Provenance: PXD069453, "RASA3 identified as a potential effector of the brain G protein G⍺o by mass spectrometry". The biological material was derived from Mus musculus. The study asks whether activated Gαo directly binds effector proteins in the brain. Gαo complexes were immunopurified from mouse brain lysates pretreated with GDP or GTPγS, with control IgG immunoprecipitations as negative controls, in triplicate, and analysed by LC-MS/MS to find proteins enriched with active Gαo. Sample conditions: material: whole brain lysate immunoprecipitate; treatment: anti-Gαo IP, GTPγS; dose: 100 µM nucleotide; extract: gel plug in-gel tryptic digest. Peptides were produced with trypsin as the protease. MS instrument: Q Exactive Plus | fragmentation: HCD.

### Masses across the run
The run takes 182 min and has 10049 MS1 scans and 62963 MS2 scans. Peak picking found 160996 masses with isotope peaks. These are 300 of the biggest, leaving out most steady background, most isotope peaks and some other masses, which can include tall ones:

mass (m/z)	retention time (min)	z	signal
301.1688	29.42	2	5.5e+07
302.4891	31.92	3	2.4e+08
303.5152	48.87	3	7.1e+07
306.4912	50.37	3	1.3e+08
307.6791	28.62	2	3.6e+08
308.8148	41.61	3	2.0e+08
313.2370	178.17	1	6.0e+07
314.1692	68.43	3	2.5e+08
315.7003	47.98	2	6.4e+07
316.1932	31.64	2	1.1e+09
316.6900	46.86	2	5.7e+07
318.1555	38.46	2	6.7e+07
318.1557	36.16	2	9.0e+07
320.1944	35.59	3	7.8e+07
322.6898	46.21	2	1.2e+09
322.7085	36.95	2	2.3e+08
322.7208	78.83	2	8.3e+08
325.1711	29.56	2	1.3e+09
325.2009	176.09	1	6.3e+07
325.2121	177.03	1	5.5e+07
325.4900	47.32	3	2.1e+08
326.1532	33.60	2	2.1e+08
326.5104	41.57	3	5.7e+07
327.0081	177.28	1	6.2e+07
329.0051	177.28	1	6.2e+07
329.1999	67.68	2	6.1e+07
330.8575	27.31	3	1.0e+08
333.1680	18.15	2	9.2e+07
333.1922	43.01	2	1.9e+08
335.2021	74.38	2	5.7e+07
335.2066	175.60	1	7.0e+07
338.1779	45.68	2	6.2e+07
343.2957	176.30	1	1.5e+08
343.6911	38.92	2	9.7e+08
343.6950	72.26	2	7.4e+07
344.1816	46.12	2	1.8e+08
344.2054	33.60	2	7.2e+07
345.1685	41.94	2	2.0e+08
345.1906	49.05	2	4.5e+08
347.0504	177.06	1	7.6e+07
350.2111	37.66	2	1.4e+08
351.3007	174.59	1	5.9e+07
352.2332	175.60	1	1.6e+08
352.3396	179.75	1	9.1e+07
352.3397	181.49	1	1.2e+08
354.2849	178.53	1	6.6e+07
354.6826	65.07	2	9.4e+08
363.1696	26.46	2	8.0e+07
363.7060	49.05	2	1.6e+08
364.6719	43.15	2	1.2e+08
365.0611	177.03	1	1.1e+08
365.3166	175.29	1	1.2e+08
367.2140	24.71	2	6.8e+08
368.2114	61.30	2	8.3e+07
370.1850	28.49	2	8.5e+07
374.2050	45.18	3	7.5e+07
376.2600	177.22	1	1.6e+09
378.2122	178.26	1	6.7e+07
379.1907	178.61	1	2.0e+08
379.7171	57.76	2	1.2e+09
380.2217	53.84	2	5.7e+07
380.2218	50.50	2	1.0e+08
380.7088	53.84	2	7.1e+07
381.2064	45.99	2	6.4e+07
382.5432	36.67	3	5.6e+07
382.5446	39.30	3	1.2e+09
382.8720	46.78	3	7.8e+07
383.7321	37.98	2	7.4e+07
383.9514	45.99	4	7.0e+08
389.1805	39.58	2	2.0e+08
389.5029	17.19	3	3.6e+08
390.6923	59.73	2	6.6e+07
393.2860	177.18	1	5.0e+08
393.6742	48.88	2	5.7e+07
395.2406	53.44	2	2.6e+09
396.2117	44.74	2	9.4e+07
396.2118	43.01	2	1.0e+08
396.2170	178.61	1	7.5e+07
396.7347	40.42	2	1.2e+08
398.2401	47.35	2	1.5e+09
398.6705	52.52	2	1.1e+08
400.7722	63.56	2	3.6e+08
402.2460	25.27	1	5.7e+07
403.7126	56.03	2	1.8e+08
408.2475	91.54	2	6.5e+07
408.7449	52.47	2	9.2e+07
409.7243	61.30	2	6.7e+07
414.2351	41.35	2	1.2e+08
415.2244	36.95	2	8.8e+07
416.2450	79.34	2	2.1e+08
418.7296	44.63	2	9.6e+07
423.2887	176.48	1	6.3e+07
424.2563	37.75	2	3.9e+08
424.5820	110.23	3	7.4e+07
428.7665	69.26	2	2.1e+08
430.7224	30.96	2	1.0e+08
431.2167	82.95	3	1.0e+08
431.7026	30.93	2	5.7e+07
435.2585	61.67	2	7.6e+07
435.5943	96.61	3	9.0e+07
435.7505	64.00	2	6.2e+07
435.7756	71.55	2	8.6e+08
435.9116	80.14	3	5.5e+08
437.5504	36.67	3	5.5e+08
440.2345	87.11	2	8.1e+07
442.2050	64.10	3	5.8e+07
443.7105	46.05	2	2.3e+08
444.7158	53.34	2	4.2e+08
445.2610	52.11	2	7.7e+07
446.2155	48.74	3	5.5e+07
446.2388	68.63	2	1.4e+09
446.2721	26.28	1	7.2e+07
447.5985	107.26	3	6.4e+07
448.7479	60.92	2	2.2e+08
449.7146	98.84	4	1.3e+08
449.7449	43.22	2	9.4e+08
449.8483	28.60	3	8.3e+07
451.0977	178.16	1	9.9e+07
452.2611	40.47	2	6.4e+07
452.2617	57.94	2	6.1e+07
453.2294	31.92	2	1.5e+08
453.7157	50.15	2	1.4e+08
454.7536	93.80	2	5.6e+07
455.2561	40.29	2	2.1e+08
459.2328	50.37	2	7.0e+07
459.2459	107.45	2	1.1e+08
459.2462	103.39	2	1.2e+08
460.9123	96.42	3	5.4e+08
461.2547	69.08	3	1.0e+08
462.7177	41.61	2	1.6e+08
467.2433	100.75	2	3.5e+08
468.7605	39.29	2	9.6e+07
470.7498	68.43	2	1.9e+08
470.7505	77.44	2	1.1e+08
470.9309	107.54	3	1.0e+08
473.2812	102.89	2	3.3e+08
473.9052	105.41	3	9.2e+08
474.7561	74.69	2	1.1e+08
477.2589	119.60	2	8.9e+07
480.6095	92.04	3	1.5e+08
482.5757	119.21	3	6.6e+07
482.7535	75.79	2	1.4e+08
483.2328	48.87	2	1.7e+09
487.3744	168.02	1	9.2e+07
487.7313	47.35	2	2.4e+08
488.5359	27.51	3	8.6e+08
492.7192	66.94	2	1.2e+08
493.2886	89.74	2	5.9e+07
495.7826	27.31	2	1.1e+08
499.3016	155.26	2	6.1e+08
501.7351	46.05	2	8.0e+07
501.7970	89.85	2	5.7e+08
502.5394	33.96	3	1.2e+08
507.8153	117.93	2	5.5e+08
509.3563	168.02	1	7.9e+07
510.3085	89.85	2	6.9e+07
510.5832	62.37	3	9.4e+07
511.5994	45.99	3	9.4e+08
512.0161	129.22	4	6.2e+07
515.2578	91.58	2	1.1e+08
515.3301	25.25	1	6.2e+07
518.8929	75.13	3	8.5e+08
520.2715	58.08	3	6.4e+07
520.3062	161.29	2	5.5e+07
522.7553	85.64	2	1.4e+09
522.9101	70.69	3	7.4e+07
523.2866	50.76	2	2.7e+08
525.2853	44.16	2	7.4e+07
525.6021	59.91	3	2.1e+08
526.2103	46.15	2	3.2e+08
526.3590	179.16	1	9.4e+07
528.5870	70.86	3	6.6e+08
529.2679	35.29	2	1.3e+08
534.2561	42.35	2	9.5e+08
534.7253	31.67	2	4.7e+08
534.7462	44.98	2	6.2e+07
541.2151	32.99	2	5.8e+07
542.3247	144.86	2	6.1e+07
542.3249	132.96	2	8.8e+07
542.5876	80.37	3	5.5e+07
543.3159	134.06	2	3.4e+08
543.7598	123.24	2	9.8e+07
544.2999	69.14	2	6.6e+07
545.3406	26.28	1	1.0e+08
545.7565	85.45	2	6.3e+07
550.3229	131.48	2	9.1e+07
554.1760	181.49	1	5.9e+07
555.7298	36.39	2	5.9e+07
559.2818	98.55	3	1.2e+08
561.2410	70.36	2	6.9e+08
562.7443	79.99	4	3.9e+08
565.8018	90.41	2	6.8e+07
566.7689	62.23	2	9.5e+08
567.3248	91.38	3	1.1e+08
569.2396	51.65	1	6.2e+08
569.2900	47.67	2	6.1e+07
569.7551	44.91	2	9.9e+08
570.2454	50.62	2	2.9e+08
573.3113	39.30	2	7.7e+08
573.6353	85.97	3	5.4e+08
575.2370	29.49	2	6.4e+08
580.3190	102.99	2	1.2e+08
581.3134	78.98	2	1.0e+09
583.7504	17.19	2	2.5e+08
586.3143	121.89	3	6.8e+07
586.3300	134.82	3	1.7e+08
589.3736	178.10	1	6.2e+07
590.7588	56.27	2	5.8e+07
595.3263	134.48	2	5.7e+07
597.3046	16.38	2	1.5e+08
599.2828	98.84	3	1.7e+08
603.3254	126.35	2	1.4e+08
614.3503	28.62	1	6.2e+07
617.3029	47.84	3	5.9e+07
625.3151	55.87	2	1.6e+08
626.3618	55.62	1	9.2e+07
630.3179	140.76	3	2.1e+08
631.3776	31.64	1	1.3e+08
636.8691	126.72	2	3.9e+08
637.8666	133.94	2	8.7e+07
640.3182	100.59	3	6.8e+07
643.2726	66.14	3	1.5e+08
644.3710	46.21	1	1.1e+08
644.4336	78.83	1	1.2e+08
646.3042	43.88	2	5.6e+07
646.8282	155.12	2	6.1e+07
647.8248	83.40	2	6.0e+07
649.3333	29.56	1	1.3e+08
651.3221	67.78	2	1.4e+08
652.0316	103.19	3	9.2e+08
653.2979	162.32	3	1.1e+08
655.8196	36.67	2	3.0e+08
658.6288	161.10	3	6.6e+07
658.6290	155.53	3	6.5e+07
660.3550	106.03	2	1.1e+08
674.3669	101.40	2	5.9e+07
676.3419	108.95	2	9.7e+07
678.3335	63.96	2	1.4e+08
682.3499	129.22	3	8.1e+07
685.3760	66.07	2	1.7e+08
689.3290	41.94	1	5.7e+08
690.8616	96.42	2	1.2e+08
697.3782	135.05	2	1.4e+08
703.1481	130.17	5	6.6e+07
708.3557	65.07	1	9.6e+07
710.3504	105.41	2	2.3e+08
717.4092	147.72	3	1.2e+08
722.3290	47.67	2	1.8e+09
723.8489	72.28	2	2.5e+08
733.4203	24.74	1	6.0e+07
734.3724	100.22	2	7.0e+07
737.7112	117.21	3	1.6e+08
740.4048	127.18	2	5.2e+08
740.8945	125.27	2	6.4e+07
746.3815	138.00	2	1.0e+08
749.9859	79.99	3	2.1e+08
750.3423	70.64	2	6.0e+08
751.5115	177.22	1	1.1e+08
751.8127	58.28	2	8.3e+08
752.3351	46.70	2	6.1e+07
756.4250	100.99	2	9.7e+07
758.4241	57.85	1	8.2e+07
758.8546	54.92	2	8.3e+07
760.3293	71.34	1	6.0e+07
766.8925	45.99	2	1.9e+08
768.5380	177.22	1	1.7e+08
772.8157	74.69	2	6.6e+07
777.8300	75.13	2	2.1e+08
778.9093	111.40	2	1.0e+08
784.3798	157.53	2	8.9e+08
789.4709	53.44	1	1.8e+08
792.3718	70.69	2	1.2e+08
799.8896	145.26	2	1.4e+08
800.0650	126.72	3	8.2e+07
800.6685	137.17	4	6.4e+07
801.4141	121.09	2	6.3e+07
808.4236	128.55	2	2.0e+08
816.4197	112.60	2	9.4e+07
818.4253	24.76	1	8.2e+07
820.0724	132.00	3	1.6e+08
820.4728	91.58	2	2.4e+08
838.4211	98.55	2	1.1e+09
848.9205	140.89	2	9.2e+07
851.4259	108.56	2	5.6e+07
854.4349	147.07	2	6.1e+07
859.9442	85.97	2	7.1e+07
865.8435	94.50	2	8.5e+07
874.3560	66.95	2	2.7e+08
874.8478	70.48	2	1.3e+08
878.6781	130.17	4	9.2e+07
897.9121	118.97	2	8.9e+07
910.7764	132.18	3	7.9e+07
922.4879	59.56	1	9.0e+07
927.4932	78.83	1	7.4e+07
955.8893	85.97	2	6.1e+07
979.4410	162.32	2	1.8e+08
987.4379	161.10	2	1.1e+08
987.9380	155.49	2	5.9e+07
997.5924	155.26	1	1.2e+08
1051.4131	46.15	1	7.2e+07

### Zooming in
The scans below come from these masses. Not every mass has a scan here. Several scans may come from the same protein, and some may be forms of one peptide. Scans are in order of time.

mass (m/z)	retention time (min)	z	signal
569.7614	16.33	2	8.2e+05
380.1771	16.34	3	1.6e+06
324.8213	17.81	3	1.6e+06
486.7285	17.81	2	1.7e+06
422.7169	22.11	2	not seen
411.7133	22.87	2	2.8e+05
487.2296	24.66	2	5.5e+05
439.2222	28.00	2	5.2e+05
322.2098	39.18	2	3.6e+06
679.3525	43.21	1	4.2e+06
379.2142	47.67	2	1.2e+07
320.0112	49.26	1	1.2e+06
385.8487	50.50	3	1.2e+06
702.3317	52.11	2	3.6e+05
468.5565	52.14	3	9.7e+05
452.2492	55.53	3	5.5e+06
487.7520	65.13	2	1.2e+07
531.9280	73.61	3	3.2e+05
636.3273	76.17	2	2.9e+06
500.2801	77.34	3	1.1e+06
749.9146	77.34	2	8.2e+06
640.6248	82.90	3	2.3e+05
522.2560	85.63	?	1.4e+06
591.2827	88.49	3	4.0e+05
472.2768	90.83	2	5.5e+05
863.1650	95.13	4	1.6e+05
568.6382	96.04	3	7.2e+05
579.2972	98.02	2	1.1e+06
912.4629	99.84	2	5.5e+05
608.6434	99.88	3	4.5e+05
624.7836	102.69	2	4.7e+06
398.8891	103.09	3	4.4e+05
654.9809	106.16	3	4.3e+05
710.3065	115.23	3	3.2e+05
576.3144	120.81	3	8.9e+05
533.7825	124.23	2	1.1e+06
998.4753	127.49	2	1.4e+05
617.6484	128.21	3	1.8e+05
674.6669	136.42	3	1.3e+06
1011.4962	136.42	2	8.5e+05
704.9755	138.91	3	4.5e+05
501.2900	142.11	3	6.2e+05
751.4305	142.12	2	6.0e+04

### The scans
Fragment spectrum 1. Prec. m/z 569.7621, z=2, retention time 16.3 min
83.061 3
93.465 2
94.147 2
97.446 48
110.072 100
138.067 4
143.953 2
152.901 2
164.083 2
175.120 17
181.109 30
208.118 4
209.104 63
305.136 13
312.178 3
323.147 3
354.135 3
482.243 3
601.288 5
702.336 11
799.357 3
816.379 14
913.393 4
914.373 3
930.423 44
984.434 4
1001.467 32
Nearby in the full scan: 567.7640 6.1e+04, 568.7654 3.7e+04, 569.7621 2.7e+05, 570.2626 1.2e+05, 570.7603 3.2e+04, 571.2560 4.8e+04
Assignments: H immonium (110.072), y1 (175.120), a2 (181.109), b2 (209.104), y2 (312.178), b3 (323.147), y5 (601.288), y6 (702.336), y7-NH3 (799.357), y7 (816.379), y8-NH3 (913.393), y8 (930.423), y9-NH3 (984.434), y9 (1001.467)
Ranked matches:
1) HANNTASMHR	99%
Source protein: Cannabinoid receptor 1 (Cnr1, P47746)

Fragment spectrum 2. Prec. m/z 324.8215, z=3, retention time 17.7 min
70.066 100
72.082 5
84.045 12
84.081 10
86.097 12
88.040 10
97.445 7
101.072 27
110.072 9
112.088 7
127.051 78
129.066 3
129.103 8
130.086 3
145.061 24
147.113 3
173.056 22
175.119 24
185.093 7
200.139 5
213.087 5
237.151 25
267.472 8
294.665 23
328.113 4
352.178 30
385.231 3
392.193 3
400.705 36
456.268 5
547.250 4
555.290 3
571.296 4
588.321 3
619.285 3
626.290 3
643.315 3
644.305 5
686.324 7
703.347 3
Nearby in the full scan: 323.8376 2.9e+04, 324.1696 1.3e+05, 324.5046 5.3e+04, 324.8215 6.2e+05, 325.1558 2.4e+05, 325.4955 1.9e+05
Assignments: P immonium (70.066), D immonium (88.040), R-NH3 immonium (112.088), a2 (145.061), b2 (173.056), y1 (175.119), internal DP-CO (185.093), internal DP (213.087), y4²⁺ (237.151), y7³⁺ (267.472), y5²⁺ (294.665), internal DPD (328.113), y6²⁺ (352.178), y3-NH3 (385.231), y7-NH3²⁺ (392.193), y7²⁺ (400.705), y4-NH3 (456.268), y5-NH3 (571.296), y5 (588.321), internal PDDAAR (626.290), y6-NH3 (686.324), y6 (703.347)
Ranked matches:
1) GDPDDAARR	99%
Source protein: Neurochondrin (Ncdn, Q9Z0E0)

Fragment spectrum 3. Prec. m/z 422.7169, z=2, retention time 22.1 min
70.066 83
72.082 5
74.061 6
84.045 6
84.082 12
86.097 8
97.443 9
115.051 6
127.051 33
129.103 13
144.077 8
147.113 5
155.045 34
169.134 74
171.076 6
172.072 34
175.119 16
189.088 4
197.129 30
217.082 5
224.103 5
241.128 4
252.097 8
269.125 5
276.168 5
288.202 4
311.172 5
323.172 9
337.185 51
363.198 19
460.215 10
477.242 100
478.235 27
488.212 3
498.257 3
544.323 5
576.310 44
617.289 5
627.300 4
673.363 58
Assignments: P immonium (70.066), V immonium (72.082), T immonium (74.061), a2 (144.077), b2-NH3 (155.045), internal PV-CO (169.134), internal ST-H2O (171.076), b2 (172.072), y1 (175.119), internal ST (189.088), internal PV (197.129), a3 (241.128), b3-NH3 (252.097), b3 (269.125), y2 (276.168), internal NPV (311.172), y6²⁺ (337.185), y3 (363.198), y4-NH3 (460.215), y4 (477.242), y5 (576.310), y6 (673.363)
Ranked matches:
1) GNPVNSTR	99%
Source protein: G protein-regulated inducer of neurite outgrowth 1 (Gprin1, Q3UNH4)

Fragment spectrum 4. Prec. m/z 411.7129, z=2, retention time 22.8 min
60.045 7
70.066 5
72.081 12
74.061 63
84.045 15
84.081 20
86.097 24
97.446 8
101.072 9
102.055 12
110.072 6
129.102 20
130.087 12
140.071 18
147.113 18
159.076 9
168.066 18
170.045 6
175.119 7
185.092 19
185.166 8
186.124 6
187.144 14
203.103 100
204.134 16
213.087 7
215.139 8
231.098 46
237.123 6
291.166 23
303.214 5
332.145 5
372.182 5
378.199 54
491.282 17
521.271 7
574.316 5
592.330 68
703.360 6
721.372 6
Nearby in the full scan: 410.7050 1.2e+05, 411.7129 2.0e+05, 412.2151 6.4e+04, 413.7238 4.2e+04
Assignments: S immonium (60.045), a1 (74.061), E-H2O immonium (84.045), K-NH3 immonium (84.081), L/I immonium (86.097), E immonium (102.055), y1-H2O (129.102), y1-NH3 (130.087), y1 (147.113), y2-H2O (186.124), internal TL-CO (187.144), a2 (203.103), y2 (204.134), b2-H2O (213.087), internal TL (215.139), b2 (231.098), y3 (291.166), b3 (332.145), y4 (378.199), y5 (491.282), y6-H2O (574.316), y6 (592.330), y7-H2O (703.360), y7 (721.372)
Ranked matches:
1) TETLSSGK	99%
Source protein: G protein-regulated inducer of neurite outgrowth 1 (Gprin1, Q3UNH4)

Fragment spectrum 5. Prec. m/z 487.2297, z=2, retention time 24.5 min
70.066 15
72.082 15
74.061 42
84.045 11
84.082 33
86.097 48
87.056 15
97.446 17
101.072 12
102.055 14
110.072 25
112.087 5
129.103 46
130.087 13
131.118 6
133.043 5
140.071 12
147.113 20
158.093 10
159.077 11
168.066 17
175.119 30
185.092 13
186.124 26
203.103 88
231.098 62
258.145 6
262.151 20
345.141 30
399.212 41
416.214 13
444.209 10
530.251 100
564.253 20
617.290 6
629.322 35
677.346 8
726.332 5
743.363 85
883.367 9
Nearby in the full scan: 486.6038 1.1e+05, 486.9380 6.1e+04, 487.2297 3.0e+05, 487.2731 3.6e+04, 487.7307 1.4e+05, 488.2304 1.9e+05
Assignments: V immonium (72.082), a1 (74.061), E-H2O immonium (84.045), N immonium (87.056), E immonium (102.055), H immonium (110.072), R-NH3 immonium (112.087), y1-NH3 (158.093), y1 (175.119), a2 (203.103), b2 (231.098), y2 (262.151), b3 (345.141), y3 (399.212), a4 (416.214), b4 (444.209), y4 (530.251), y5 (629.322), y6-NH3 (726.332), y6 (743.363)
Ranked matches:
1) TENVMHSR	99%
Source protein: G protein-regulated inducer of neurite outgrowth 1 (Gprin1, Q3UNH4)

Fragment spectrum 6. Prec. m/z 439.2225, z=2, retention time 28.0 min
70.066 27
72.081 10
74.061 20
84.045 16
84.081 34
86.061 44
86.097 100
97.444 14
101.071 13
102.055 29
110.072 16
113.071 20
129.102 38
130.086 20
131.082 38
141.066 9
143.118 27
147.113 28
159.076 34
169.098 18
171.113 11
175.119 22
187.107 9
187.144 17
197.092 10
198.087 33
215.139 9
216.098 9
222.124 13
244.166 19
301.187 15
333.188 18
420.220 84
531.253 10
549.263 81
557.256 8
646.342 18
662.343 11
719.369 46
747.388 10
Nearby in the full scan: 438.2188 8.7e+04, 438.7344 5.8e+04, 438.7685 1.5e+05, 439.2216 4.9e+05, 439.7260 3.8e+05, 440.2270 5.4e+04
Assignments: T immonium (74.061), E-H2O immonium (84.045), L/I immonium (86.097), E immonium (102.055), a2 (131.082), b2-H2O (141.066), internal GL-CO (143.118), b2 (159.076), internal GL (171.113), y1 (175.119), b3-H2O (198.087), b3 (216.098), y3 (333.188), y4 (420.220), y5-H2O (531.253), y5 (549.263), y6 (662.343), y7 (719.369)
Ranked matches:
1) GTGLESGTR	99%
Source protein: cAMP and cAMP-inhibited cGMP 3',5'-cyclic phosphodiesterase 10A (Pde10a, Q8CA95)

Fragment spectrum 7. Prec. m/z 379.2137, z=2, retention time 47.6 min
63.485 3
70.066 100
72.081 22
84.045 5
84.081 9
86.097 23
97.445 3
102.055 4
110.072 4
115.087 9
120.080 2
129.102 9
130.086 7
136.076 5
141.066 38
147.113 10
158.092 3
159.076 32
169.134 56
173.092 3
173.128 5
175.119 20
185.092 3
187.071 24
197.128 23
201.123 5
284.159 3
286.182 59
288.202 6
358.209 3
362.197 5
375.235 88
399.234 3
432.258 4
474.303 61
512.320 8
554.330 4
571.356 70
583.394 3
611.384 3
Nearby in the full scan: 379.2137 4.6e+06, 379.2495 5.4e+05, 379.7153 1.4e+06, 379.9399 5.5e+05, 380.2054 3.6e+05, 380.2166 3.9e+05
Assignments: P immonium (70.066), V immonium (72.081), L/I immonium (86.097), y1-NH3 (158.092), a2 (159.076), internal PV-CO (169.134), internal SL-CO (173.128), y1 (175.119), b2 (187.071), internal PV (197.128), internal SL (201.123), internal PVS (284.159), y5²⁺ (286.182), y2 (288.202), y3-NH3 (358.209), y3 (375.235), y4 (474.303), y5-NH3 (554.330), y5 (571.356)
Ranked matches:
1) ADPVSLR	99%
Source protein: G protein-regulated inducer of neurite outgrowth 1 (Gprin1, Q3UNH4)

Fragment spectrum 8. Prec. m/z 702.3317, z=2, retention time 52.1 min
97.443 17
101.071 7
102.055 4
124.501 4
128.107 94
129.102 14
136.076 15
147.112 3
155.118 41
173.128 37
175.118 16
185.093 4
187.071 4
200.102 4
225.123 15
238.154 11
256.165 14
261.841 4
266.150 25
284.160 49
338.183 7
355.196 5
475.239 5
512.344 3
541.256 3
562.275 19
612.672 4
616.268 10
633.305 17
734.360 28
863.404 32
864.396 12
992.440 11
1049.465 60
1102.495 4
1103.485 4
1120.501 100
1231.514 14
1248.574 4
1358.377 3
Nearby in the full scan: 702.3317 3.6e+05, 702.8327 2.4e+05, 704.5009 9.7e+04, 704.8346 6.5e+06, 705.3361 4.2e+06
Assignments: Q immonium (101.071), E immonium (102.055), a1 (128.107), Y immonium (136.076), y1 (175.118), internal GE (187.071), internal QA (200.102), a2 (256.165), b2-H2O (266.150), b2 (284.160), y2 (338.183), b3 (355.196), y3 (475.239), b5 (541.256), y4 (562.275), y11-NH3²⁺ (616.268), y5 (633.305), y6 (734.360), y7 (863.404), y8 (992.440), y9 (1049.465), y10-H2O (1102.495), y10-NH3 (1103.485), y10 (1120.501), y11-NH3 (1231.514), y11 (1248.574)
Ranked matches:
1) (ac)-LQAGEETASHYR	85%
Source protein: Neurochondrin (Ncdn, Q9Z0E0)

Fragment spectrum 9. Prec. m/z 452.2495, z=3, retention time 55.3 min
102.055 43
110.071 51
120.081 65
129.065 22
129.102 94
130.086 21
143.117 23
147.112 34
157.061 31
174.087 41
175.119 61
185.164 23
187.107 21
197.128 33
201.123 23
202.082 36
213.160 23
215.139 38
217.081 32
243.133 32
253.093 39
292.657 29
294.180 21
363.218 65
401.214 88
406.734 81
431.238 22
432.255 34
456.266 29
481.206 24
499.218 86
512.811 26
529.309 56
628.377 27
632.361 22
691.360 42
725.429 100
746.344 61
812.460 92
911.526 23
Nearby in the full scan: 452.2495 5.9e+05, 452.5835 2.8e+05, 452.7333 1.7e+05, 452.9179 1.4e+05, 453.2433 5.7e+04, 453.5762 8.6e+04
Assignments: E immonium (102.055), a2 (174.087), y1 (175.119), internal LV-CO (185.164), internal VS (187.107), internal PV (197.128), b2 (202.082), internal LV (213.160), internal EL-CO (215.139), internal SE (217.081), internal EL (243.133), y6²⁺ (363.218), y3 (401.214), y7²⁺ (406.734), y8²⁺ (456.266), y9²⁺ (512.811), y4 (529.309), y5 (628.377), y6 (725.429), y7 (812.460), y8 (911.526)
Ranked matches:
1) NSELVSPVKPER	99%
Source protein: G protein-regulated inducer of neurite outgrowth 1 (Gprin1, Q3UNH4)

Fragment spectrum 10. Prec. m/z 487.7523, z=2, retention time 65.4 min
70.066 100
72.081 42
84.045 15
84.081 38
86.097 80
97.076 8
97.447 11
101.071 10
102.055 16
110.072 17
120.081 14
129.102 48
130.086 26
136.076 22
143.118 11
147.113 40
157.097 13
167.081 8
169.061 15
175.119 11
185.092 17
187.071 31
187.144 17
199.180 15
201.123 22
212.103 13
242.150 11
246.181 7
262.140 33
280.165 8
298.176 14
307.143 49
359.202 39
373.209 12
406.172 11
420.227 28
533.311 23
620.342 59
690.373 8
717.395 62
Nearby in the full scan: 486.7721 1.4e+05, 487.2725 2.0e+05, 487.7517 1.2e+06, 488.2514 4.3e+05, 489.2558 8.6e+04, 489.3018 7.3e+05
Assignments: P immonium (70.066), E-H2O immonium (84.045), K-NH3 immonium (84.081), L/I immonium (86.097), a1 (102.055), y1-H2O (129.102), y1-NH3 (130.086), y1 (147.113), internal PS-CO (157.097), internal PS-H2O (167.081), b2-H2O (169.061), internal PS (185.092), b2 (187.071), internal SL (201.123), internal PSL-H2O (280.165), internal PSL (298.176), y2 (307.143), y6²⁺ (359.202), y3 (420.227), y4 (533.311), y5 (620.342), y6 (717.395)
Ranked matches:
1) EGAPSLLC(cam)K	99%
Source protein: Neurochondrin (Ncdn, Q9Z0E0)

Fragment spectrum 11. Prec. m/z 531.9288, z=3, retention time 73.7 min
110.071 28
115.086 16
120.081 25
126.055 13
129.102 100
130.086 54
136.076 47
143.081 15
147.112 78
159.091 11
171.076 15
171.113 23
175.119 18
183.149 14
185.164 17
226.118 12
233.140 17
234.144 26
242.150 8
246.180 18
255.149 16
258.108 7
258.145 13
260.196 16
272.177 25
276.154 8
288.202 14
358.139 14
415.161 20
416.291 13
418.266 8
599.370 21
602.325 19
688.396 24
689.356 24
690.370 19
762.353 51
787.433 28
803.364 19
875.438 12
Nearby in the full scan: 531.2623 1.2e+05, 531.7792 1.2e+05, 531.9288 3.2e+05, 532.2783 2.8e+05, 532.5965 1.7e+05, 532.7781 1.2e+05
Assignments: no assignments
Ranked matches: none found

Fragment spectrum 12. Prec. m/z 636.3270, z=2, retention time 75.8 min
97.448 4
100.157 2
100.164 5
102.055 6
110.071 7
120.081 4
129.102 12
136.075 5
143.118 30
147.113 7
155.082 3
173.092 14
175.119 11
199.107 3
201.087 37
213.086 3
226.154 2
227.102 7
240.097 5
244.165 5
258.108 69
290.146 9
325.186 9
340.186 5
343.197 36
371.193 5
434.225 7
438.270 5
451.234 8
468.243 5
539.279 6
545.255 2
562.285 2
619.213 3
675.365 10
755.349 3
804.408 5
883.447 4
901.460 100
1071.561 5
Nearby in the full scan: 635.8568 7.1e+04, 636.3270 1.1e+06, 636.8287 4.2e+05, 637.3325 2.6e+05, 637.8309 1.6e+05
Assignments: E immonium (102.055), y1-H2O (129.102), y1 (147.113), a2 (173.092), internal PE-CO (199.107), b2 (201.087), internal PE (227.102), b3-H2O (240.097), b3 (258.108), internal IPE (340.186), a4 (343.197), b4 (371.193), y4 (434.225), y8²⁺ (451.234), b5 (468.243), internal PELQA (539.279), y5-NH3 (545.255), y5 (562.285), y6 (675.365), y7 (804.408), y8-H2O (883.447), y8 (901.460), y10 (1071.561)
Ranked matches:
1) AEGIPELQASEK	99%
Source protein: G protein-regulated inducer of neurite outgrowth 1 (Gprin1, Q3UNH4)

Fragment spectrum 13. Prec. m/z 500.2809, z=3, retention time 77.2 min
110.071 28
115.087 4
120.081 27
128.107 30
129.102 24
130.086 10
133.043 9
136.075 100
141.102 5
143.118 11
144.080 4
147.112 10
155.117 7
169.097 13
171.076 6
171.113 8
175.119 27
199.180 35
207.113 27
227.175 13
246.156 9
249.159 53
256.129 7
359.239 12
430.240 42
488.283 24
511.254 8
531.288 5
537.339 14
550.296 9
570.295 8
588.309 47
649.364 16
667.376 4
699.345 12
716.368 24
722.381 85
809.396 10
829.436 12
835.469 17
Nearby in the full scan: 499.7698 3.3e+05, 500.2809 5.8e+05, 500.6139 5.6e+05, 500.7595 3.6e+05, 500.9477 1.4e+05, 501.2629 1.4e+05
Assignments: y1 (175.119), a2 (199.180), y4-NH3²⁺ (207.113), b2 (227.175), internal SPA (256.129), y4 (430.240), y5 (531.288), y6-H2O (570.295), y6 (588.309), y7-NH3 (699.345), y7 (716.368)
Ranked matches:
1) LLSTSPALQGTPASR	90%
Source protein: Neurochondrin (Ncdn, Q9Z0E0)

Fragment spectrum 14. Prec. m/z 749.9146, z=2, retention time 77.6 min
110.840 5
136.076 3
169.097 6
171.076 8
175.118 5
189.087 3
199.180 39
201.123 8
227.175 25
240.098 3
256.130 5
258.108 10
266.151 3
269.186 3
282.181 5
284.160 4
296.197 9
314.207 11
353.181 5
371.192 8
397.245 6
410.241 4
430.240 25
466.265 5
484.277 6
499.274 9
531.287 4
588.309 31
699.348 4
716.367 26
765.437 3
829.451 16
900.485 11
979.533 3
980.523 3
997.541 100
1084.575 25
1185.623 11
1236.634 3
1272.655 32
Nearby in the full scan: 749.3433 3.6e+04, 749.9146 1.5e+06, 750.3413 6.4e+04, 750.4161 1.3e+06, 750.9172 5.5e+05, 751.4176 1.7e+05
Same neutral mass as scan 13, at another charge and at about the same time. The peaks in common include scan 13's b2, y1, y4, y5, y6 and y7.
Assignments: internal PA (169.097), internal ST-H2O (171.076), y1 (175.118), internal ST (189.087), a2 (199.180), internal LS (201.123), b2 (227.175), internal SPA (256.130), internal PAL (282.181), b3-H2O (296.197), b3 (314.207), b4-H2O (397.245), internal PALQ (410.241), y4 (430.240), b5-H2O (484.277), y10²⁺ (499.274), y5 (531.287), y6 (588.309), y7-NH3 (699.348), y7 (716.367), y8 (829.451), y9 (900.485), y10-H2O (979.533), y10-NH3 (980.523), y10 (997.541), y11 (1084.575), y12 (1185.623), y13 (1272.655)
Ranked matches:
1) LLSTSPALQGTPASR	99%
Source protein: Neurochondrin (Ncdn, Q9Z0E0)

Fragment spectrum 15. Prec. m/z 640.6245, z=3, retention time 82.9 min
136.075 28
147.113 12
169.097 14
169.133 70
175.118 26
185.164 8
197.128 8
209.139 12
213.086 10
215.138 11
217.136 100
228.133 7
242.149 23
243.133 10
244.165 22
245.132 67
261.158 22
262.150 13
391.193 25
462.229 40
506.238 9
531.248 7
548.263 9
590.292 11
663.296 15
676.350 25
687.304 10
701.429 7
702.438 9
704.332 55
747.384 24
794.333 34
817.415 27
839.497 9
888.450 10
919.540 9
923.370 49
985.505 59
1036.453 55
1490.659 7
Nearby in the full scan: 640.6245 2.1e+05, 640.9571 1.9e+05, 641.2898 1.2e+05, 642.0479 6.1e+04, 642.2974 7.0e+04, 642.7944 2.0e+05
Assignments: y1 (175.118), b3 (242.149), y2 (262.150), y3 (391.193), y4 (462.229), y5 (590.292), y6-NH3 (687.304), y6 (704.332), y7 (817.415), y8 (888.450), y9 (985.505)
Ranked matches:
1) AGIMASDC(cam)EPALNQAESR	99%
Source protein: Neurochondrin (Ncdn, Q9Z0E0)

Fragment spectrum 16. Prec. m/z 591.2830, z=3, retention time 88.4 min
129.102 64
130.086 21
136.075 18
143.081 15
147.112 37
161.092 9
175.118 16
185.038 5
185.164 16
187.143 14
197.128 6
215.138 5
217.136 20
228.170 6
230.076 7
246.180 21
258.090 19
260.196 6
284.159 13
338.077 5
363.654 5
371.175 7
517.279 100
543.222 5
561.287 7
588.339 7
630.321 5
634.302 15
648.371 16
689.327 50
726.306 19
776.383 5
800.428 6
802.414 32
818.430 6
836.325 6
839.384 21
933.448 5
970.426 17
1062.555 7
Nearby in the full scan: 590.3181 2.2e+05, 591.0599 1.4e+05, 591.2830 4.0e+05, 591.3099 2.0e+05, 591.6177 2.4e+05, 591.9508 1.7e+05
Assignments: y1-H2O (129.102), y1-NH3 (130.086), y1 (147.112), internal PC(cam) (258.090), y2 (260.196), b6²⁺ (363.654), internal PC(cam)L (371.175), y4 (517.279), y6 (689.327), b6 (726.306), y13-H2O²⁺ (776.383), y7 (802.414), b7 (839.384), y8 (933.448), b8 (970.426)
Ranked matches:
1) DSKHEELMLGDPC(cam)LK	99%
Source protein: Bifunctional glutamate/proline--tRNA ligase (Eprs1, Q8CGC7)

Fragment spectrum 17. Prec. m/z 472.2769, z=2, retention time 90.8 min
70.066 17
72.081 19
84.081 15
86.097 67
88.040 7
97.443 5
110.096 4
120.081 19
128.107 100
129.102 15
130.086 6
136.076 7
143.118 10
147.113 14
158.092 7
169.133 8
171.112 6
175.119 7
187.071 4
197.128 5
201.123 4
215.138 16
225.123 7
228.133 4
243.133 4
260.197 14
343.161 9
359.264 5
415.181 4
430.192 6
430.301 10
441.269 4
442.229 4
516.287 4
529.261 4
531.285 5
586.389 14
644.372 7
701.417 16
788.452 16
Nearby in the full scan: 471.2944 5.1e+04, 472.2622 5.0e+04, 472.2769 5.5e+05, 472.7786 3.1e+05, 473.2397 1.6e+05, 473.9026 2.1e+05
Assignments: V immonium (72.081), K-NH3 immonium (84.081), L/I immonium (86.097), D immonium (88.040), a1 (128.107), y1-H2O (129.102), y1-NH3 (130.086), internal VA-CO (143.118), y1 (147.113), internal VA (171.112), a2 (215.138), b2-H2O (225.123), internal GVA (228.133), b2 (243.133), y2 (260.197), internal DGVA (343.161), y3 (359.264), b4 (415.181), y4 (430.301), y6 (586.389), y7 (701.417), y8 (788.452)
Ranked matches:
1) (ac)-LSDGVAVLK	90%
Source protein: 60 kDa heat shock protein, mitochondrial (Hspd1, P63038)

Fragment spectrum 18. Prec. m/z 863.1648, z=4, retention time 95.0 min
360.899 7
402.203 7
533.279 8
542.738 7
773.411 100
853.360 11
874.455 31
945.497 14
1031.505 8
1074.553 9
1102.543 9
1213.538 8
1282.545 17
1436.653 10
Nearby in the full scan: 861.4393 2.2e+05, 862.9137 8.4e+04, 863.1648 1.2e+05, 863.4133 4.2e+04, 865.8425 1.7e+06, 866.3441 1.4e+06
Assignments: b6-H2O (533.279), y7 (773.411), y8 (874.455), y9 (945.497), b13 (1213.538)
Ranked matches:
1) AHGALTSDNSGTTLFGKPEPM(ox)SSAEATPTASEIR with an M+2 precursor	50%
Source protein: G protein-regulated inducer of neurite outgrowth 1 (Gprin1, Q3UNH4), if the peptide is right

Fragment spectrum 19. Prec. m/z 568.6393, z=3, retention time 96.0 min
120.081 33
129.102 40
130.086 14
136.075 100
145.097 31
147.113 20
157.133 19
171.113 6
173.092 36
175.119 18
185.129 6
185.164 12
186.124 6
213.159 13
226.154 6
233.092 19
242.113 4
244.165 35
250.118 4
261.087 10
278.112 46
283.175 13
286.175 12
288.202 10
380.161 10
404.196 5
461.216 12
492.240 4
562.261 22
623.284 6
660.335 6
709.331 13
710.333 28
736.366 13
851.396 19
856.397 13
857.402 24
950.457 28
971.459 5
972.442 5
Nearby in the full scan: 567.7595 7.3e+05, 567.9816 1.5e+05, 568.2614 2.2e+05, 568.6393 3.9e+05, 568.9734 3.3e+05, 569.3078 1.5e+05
Assignments: a2 (145.097), b2 (173.092), y1 (175.119), internal SPG (242.113), internal PGK (283.175), b3 (286.175), y4 (492.240), y5 (623.284), y12²⁺ (660.335), y6 (736.366), y7 (851.396), y8 (950.457)
Ranked matches:
1) TALVSPGKVDLMTSER	99%
Source protein: G protein-regulated inducer of neurite outgrowth 1 (Gprin1, Q3UNH4)

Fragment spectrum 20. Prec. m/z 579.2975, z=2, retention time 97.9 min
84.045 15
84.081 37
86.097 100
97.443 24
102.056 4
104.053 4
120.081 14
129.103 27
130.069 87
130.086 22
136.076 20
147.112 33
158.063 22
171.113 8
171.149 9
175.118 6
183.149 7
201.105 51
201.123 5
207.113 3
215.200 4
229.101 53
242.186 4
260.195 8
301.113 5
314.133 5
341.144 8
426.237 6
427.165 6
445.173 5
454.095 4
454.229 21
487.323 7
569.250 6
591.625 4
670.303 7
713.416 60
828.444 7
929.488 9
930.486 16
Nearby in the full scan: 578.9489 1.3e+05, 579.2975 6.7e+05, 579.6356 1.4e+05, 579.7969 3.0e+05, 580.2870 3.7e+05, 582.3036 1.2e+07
Assignments: E-H2O immonium (84.045), K-NH3 immonium (84.081), L/I immonium (86.097), E immonium (102.056), M immonium (104.053), y1-H2O (129.103), a1 (130.069), y1-NH3 (130.086), y1 (147.112), b1 (158.063), a2 (201.105), b2 (229.101), y2-H2O (242.186), y2 (260.195), internal TDP (314.133), internal PEN (341.144), b4-H2O (427.165), b4 (445.173), internal PENI (454.229), y4 (487.323), y6 (713.416), y7 (828.444), y8 (929.488)
Ranked matches:
1) (+26)-MATDPENIIK	85%
Source protein: Synaptophysin (Syp, Q62277)

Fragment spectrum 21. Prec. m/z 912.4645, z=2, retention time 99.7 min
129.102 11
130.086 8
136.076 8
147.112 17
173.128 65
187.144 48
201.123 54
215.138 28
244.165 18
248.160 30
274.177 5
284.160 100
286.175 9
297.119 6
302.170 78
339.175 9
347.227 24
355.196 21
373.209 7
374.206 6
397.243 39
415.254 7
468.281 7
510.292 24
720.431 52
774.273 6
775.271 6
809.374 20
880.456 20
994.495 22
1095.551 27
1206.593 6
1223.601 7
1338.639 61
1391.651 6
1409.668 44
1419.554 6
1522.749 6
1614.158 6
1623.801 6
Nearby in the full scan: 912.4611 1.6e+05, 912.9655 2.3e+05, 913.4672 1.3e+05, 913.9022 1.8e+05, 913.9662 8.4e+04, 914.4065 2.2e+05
Assignments: y1-H2O (129.102), y1-NH3 (130.086), Y immonium (136.076), y1 (147.112), a2 (173.128), internal IT-CO (187.144), b2 (201.123), internal IT (215.138), y2 (248.160), a3 (274.177), b3-H2O (284.160), internal TIA (286.175), b3 (302.170), y3 (347.227), internal PLY (374.206), b4-H2O (397.243), b4 (415.254), b5-H2O (468.281), y4 (510.292), y6 (720.431), y7 (880.456), y8 (994.495), y9 (1095.551), y10 (1223.601), y11 (1338.639), y12-H2O (1391.651), y12 (1409.668), y13 (1522.749), y14 (1623.801)
Ranked matches:
1) SITIAN(deam)QTNC(cam)PLYVTK	95%
Source protein: Dihydropyrimidinase-related protein 2 (Dpysl2, O08553)

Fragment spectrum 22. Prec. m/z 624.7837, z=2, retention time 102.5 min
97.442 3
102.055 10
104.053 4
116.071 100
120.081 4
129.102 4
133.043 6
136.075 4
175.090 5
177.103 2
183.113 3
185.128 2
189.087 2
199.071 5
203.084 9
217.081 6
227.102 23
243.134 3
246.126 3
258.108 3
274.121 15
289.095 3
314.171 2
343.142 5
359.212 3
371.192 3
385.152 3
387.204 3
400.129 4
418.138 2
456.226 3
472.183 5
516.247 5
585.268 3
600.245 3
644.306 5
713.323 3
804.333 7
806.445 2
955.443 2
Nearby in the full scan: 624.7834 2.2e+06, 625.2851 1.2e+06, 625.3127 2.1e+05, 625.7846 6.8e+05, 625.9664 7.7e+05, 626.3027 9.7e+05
Assignments: E immonium (102.055), M immonium (104.053), y1 (116.071), C(cam) immonium (133.043), a2 (175.090), internal AL (185.128), internal SE-CO (189.087), internal SE-H2O (199.071), b2 (203.084), internal SE (217.081), y2-H2O (227.102), internal LE (243.134), a3 (246.126), internal EQ (258.108), b3 (274.121), internal QC(cam) (289.095), internal ALE (314.171), a4 (359.212), internal LEQ (371.192), b4 (387.204), internal EQC(cam)-H2O (400.129), internal EQC(cam) (418.138), b5 (516.247), b6 (644.306), b7 (804.333)
Ranked matches:
1) MAALEQC(cam)LSEP	99%
Source protein: Neurochondrin (Ncdn, Q9Z0E0)

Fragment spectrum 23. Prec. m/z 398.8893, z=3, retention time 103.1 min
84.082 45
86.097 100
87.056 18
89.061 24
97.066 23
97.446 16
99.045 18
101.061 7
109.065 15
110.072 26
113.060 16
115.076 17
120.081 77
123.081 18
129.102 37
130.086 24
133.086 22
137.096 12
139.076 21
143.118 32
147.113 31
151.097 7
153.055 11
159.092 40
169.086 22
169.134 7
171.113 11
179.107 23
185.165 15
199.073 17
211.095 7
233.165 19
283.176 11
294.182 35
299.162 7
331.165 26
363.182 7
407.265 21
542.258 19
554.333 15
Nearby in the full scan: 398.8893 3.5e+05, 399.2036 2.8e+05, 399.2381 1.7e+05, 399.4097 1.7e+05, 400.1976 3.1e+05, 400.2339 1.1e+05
Assignments: K-NH3 immonium (84.082), L/I immonium (86.097), N immonium (87.056), F immonium (120.081), y1-H2O (129.102), y1-NH3 (130.086), y1 (147.113), y2 (294.182), b3 (331.165), y3 (407.265), b5 (542.258), y4 (554.333)
Ranked matches:
1) KDSPNVFLFK	99%
Source protein: Cannabinoid receptor 1 (Cnr1, P47746)

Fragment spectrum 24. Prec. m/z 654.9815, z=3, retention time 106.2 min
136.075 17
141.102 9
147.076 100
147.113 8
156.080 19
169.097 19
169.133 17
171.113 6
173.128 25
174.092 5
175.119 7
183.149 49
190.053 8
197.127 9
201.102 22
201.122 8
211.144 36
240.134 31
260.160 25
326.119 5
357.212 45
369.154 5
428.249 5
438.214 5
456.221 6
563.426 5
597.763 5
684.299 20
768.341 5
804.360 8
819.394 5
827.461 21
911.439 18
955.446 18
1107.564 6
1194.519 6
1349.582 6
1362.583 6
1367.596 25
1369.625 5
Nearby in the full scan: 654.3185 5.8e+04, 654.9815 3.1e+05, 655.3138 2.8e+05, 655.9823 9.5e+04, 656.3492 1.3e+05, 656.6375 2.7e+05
Assignments: Y immonium (136.075), internal AP-CO (141.102), y1 (147.076), internal AP (169.097), internal PL-CO (183.149), a1 (201.102), internal PL (211.144), internal APA (240.134), y2 (260.160), y3 (357.212), y4 (428.249), b3-H2O (438.214), b3 (456.221), b11²⁺ (684.299), b13²⁺ (768.341), b11-H2O (1349.582), b11 (1367.596)
Ranked matches:
1) (ac)-WLNVHYHC(cam)SGAPAAPLQ	40%
Source protein: Calcium/calmodulin-dependent protein kinase type II subunit gamma (Camk2g, Q923T9), if the peptide is right

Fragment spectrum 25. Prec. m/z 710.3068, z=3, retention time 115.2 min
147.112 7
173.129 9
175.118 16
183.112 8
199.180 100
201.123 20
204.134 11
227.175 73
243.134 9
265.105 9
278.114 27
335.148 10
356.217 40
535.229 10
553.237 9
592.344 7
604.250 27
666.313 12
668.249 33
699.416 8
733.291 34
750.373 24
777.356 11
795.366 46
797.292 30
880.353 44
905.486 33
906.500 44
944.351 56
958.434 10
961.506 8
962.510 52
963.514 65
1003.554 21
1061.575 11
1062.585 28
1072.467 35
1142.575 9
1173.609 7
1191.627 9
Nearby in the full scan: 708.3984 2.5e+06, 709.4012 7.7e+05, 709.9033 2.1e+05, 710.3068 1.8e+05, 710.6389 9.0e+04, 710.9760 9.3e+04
Assignments: y1 (175.118), y2 (335.148), b5-H2O (535.229), b5 (553.237), y5-CH4SO (604.250), b6 (666.313), y5 (668.249), y6-CH4SO (733.291), b7-H2O (777.356), b7 (795.366), y6 (797.292), y7 (944.351), b8 (958.434), b9 (1072.467)
Ranked matches:
1) (ac)-THNSALEYNIFEGM(ox)EC(cam)R	75%
Source protein: Dihydropyrimidinase-related protein 2 (Dpysl2, O08553), if the peptide is right

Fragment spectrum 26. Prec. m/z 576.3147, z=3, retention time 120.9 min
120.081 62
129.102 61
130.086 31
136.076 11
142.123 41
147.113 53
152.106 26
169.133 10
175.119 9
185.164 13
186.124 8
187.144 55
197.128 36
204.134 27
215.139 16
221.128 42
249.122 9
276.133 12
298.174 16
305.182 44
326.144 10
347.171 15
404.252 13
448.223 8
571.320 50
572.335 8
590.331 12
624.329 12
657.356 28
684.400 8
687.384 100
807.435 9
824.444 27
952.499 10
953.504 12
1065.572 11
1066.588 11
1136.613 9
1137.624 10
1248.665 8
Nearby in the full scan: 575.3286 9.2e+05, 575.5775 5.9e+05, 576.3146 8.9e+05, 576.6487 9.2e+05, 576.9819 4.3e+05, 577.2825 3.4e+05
Assignments: F immonium (120.081), y1-H2O (129.102), y1-NH3 (130.086), y1 (147.113), y2-H2O (186.124), a2 (187.144), b2-H2O (197.128), y2 (204.134), b2 (215.139), internal TF-CO (221.128), internal TF (249.122), internal FQ (276.133), b3-H2O (298.174), y3 (305.182), internal FQA (347.171), y4 (404.252), y5 (590.331), y11-NH3²⁺ (624.329), y6 (687.384), y14²⁺ (807.435), y7 (824.444), y8 (952.499), y9 (1065.572), y10 (1136.613), y10 iso1 (1137.624)
Ranked matches:
1) LTTFQALQHPWVTGK	99%
Source protein: Calcium/calmodulin-dependent protein kinase type IV (Camk4, P08414)

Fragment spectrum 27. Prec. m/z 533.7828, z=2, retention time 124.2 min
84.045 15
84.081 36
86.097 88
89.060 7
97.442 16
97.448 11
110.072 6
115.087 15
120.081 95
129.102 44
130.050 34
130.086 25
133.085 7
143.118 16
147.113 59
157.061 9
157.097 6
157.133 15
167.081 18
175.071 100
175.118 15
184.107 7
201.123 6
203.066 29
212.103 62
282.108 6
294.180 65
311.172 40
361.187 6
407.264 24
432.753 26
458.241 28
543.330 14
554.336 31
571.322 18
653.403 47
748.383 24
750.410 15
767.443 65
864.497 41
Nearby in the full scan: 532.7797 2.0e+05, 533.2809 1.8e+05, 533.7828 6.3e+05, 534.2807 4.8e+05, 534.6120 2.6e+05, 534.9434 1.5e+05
Relative to scan 23, the neutral mass is about 128.10 Da lighter. Shared peaks include that scan's y1, y2, y3 and y4. Shifted by that mass: scan 23's b3 to 203.066 (b2 here).
Assignments: K-NH3 immonium (84.081), L/I immonium (86.097), F immonium (120.081), y1-H2O (129.102), y1-NH3 (130.086), y1 (147.113), a2 (175.071), internal PN-CO (184.107), b2 (203.066), internal PN (212.103), b3-H2O (282.108), y2 (294.180), internal PNV (311.172), internal NVF (361.187), y3 (407.264), y7²⁺ (432.753), internal PNVF (458.241), y4 (554.336), internal PNVFL (571.322), y5 (653.403), y6-NH3 (750.410), y6 (767.443), y7 (864.497)
Ranked matches:
1) DSPNVFLFK	99%
Source protein: Cannabinoid receptor 1 (Cnr1, P47746)

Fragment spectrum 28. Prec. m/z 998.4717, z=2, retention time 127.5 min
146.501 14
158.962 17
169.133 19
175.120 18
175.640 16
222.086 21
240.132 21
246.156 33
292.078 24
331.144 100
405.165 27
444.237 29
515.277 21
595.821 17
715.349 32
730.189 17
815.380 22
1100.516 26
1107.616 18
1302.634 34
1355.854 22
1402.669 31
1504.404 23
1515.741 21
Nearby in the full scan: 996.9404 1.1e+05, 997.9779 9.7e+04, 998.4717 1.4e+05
Assignments: no assignments
Ranked matches: not identified

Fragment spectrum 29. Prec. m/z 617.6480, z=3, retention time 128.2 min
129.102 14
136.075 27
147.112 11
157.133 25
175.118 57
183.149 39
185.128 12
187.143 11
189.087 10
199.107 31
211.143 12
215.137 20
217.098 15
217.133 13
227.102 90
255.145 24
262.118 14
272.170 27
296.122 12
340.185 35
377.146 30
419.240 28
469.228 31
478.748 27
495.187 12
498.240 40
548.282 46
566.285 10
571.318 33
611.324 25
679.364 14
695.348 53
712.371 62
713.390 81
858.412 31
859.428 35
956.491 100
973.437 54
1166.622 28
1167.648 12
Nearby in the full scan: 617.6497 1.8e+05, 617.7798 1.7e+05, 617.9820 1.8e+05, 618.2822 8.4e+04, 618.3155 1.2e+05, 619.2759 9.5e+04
Assignments: y1 (175.118), a2 (189.087), b3-H2O (296.122), internal PEI (340.185), internal PEIE (469.228), y8²⁺ (478.748), y4 (498.240), y5 (611.324), internal PEIEPL (679.364), y6-NH3 (695.348), y6 (712.371), y8 (956.491), y10 (1166.622)
Ranked matches:
1) ESPEIEPLPFTLAHDR	90%
Source protein: Dual E2 ubiquitin-conjugating enzyme/E3 ubiquitin-protein ligase BIRC6 (Birc6, O88738)

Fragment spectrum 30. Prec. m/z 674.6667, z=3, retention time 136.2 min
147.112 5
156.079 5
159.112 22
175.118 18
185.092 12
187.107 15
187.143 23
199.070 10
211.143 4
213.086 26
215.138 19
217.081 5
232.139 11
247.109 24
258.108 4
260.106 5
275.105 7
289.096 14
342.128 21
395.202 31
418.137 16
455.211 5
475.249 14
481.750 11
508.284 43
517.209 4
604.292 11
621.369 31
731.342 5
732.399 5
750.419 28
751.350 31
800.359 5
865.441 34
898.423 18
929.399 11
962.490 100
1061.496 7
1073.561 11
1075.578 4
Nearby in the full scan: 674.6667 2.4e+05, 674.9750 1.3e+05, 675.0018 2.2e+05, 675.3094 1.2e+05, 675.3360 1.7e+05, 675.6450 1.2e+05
Assignments: y1 (175.118), internal PD-CO (185.092), a2 (187.143), internal ES-H2O (199.070), internal LP (211.143), internal PD (213.086), b2 (215.138), internal ES (217.081), y2 (232.139), internal QE (258.108), internal VC(cam) (260.106), internal C(cam)Q (289.096), internal PDE (342.128), y3 (395.202), internal C(cam)QE (418.137), internal ELPD (455.211), y8²⁺ (481.750), y4 (508.284), internal VC(cam)QE (517.209), y5 (621.369), b6 (731.342), y6-H2O (732.399), y6 (750.419), b7-H2O (800.359), y7 (865.441), b8-H2O (929.399), y8 (962.490), y9 (1075.578)
Ranked matches:
1) TIVC(cam)QESELPDELLYGR	99%
Source protein: LanC-like protein 2 (Lancl2, Q9JJK2)

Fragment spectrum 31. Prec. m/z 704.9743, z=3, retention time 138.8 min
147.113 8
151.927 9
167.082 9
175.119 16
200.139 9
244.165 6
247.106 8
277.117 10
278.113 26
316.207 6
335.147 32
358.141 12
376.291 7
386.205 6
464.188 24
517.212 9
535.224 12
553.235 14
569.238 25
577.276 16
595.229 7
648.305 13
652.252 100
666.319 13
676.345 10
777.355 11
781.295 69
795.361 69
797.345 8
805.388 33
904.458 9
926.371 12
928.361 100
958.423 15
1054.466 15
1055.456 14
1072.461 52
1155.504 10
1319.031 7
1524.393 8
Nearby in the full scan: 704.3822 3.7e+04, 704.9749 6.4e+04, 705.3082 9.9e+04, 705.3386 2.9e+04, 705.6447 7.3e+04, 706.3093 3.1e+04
Assignments: y1 (175.119), b5²⁺ (277.117), internal YN (278.113), y2 (335.147), internal NSAL (386.205), y3 (464.188), b5-H2O (535.224), b5 (553.235), y9-H2O²⁺ (569.238), y4 (595.229), b6-H2O (648.305), y5 (652.252), b6 (666.319), b7-H2O (777.355), y6 (781.295), b7 (795.361), y7 (928.361), b8 (958.423), b9-H2O (1054.466), b9 (1072.461)
Ranked matches:
1) (ac)-THNSALEYNIFEGMEC(cam)R	85%
Source protein: Dihydropyrimidinase-related protein 2 (Dpysl2, O08553)

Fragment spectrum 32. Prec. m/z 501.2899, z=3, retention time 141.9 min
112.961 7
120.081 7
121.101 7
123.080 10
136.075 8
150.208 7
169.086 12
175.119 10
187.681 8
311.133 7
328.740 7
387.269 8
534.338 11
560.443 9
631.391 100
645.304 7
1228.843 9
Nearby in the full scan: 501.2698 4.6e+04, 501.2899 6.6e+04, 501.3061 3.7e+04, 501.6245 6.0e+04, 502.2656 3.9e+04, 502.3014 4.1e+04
Assignments: F immonium (120.081), y1 (175.119), y3 (387.269), y4 (534.338), y5 (631.391), b5 (645.304)
Ranked matches:
1) KEVC(cam)QLLPFLVR	90%
Source protein: Neurochondrin (Ncdn, Q9Z0E0)

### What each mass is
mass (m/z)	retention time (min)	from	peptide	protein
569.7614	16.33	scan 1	HANNTASMHR	Cnr1
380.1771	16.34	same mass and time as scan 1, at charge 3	HANNTASMHR	Cnr1
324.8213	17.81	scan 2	GDPDDAARR	Ncdn
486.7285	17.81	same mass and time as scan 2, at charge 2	GDPDDAARR	Ncdn
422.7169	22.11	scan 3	GNPVNSTR	Gprin1
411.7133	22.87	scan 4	TETLSSGK	Gprin1
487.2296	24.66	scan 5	TENVMHSR	Gprin1
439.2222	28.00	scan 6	GTGLESGTR	Pde10a
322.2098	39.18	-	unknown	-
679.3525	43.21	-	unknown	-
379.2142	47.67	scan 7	ADPVSLR	Gprin1
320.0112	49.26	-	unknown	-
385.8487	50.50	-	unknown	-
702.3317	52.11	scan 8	(ac)-LQAGEETASHYR	Ncdn
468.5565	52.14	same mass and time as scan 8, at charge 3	(ac)-LQAGEETASHYR	Ncdn
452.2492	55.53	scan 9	NSELVSPVKPER	Gprin1
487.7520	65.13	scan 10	EGAPSLLC(cam)K	Ncdn
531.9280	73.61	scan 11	unknown	-
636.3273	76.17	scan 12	AEGIPELQASEK	Gprin1
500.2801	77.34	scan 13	LLSTSPALQGTPASR	Ncdn
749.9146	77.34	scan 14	LLSTSPALQGTPASR	Ncdn
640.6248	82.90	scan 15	AGIMASDC(cam)EPALNQAESR	Ncdn
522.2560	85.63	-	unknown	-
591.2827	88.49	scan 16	DSKHEELMLGDPC(cam)LK	Eprs1
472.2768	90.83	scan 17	(ac)-LSDGVAVLK	Hspd1
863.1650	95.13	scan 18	AHGALTSDNSGTTLFGKPEPM(ox)SSAEATPTASEIR with an M+2 precursor (only a guess)	Gprin1, if the peptide is right
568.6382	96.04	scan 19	TALVSPGKVDLMTSER	Gprin1
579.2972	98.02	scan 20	(+26)-MATDPENIIK	Syp
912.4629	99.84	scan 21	SITIAN(deam)QTNC(cam)PLYVTK	Dpysl2
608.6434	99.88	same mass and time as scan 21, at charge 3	SITIAN(deam)QTNC(cam)PLYVTK	Dpysl2
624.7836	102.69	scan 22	MAALEQC(cam)LSEP	Ncdn
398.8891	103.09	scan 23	KDSPNVFLFK	Cnr1
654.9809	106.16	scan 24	(ac)-WLNVHYHC(cam)SGAPAAPLQ (only a guess)	Camk2g, if the peptide is right
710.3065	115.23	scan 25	(ac)-THNSALEYNIFEGM(ox)EC(cam)R (uncertain)	Dpysl2, if the peptide is right
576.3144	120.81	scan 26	LTTFQALQHPWVTGK	Camk4
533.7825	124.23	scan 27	DSPNVFLFK	Cnr1
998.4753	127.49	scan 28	unknown	-
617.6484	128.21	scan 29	ESPEIEPLPFTLAHDR	Birc6
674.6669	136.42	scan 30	TIVC(cam)QESELPDELLYGR	Lancl2
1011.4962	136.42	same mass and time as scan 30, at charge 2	TIVC(cam)QESELPDELLYGR	Lancl2
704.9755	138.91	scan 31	(ac)-THNSALEYNIFEGMEC(cam)R	Dpysl2
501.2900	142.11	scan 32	KEVC(cam)QLLPFLVR	Ncdn
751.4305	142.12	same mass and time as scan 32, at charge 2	KEVC(cam)QLLPFLVR	Ncdn

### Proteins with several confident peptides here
- Scans 1, 23 and 27: 3 peptides of Cannabinoid receptor 1 (Cnr1, P47746). These scans cover residues 184-193 and 436-445 of its 473 residues.
- Scans 2, 8, 10, 13, 14, 15, 22 and 32: 7 peptides of Neurochondrin (Ncdn, Q9Z0E0). These scans cover residues 15-32, 141-149, 412-423, 484-492, 579-593 and 707-729 of its 729 residues.
- Scans 3, 4, 5, 7, 9, 12 and 19: 7 peptides of G protein-regulated inducer of neurite outgrowth 1 (Gprin1, Q3UNH4). These scans cover residues 206-213, 357-375, 389-396 and 515-550 of its 932 residues. Scan 18 may belong here too.
- Scans 21 and 31: 2 peptides of Dihydropyrimidinase-related protein 2 (Dpysl2, O08553). These scans cover residues 239-254 and 424-440 of its 572 residues. Scan 25 may belong here too.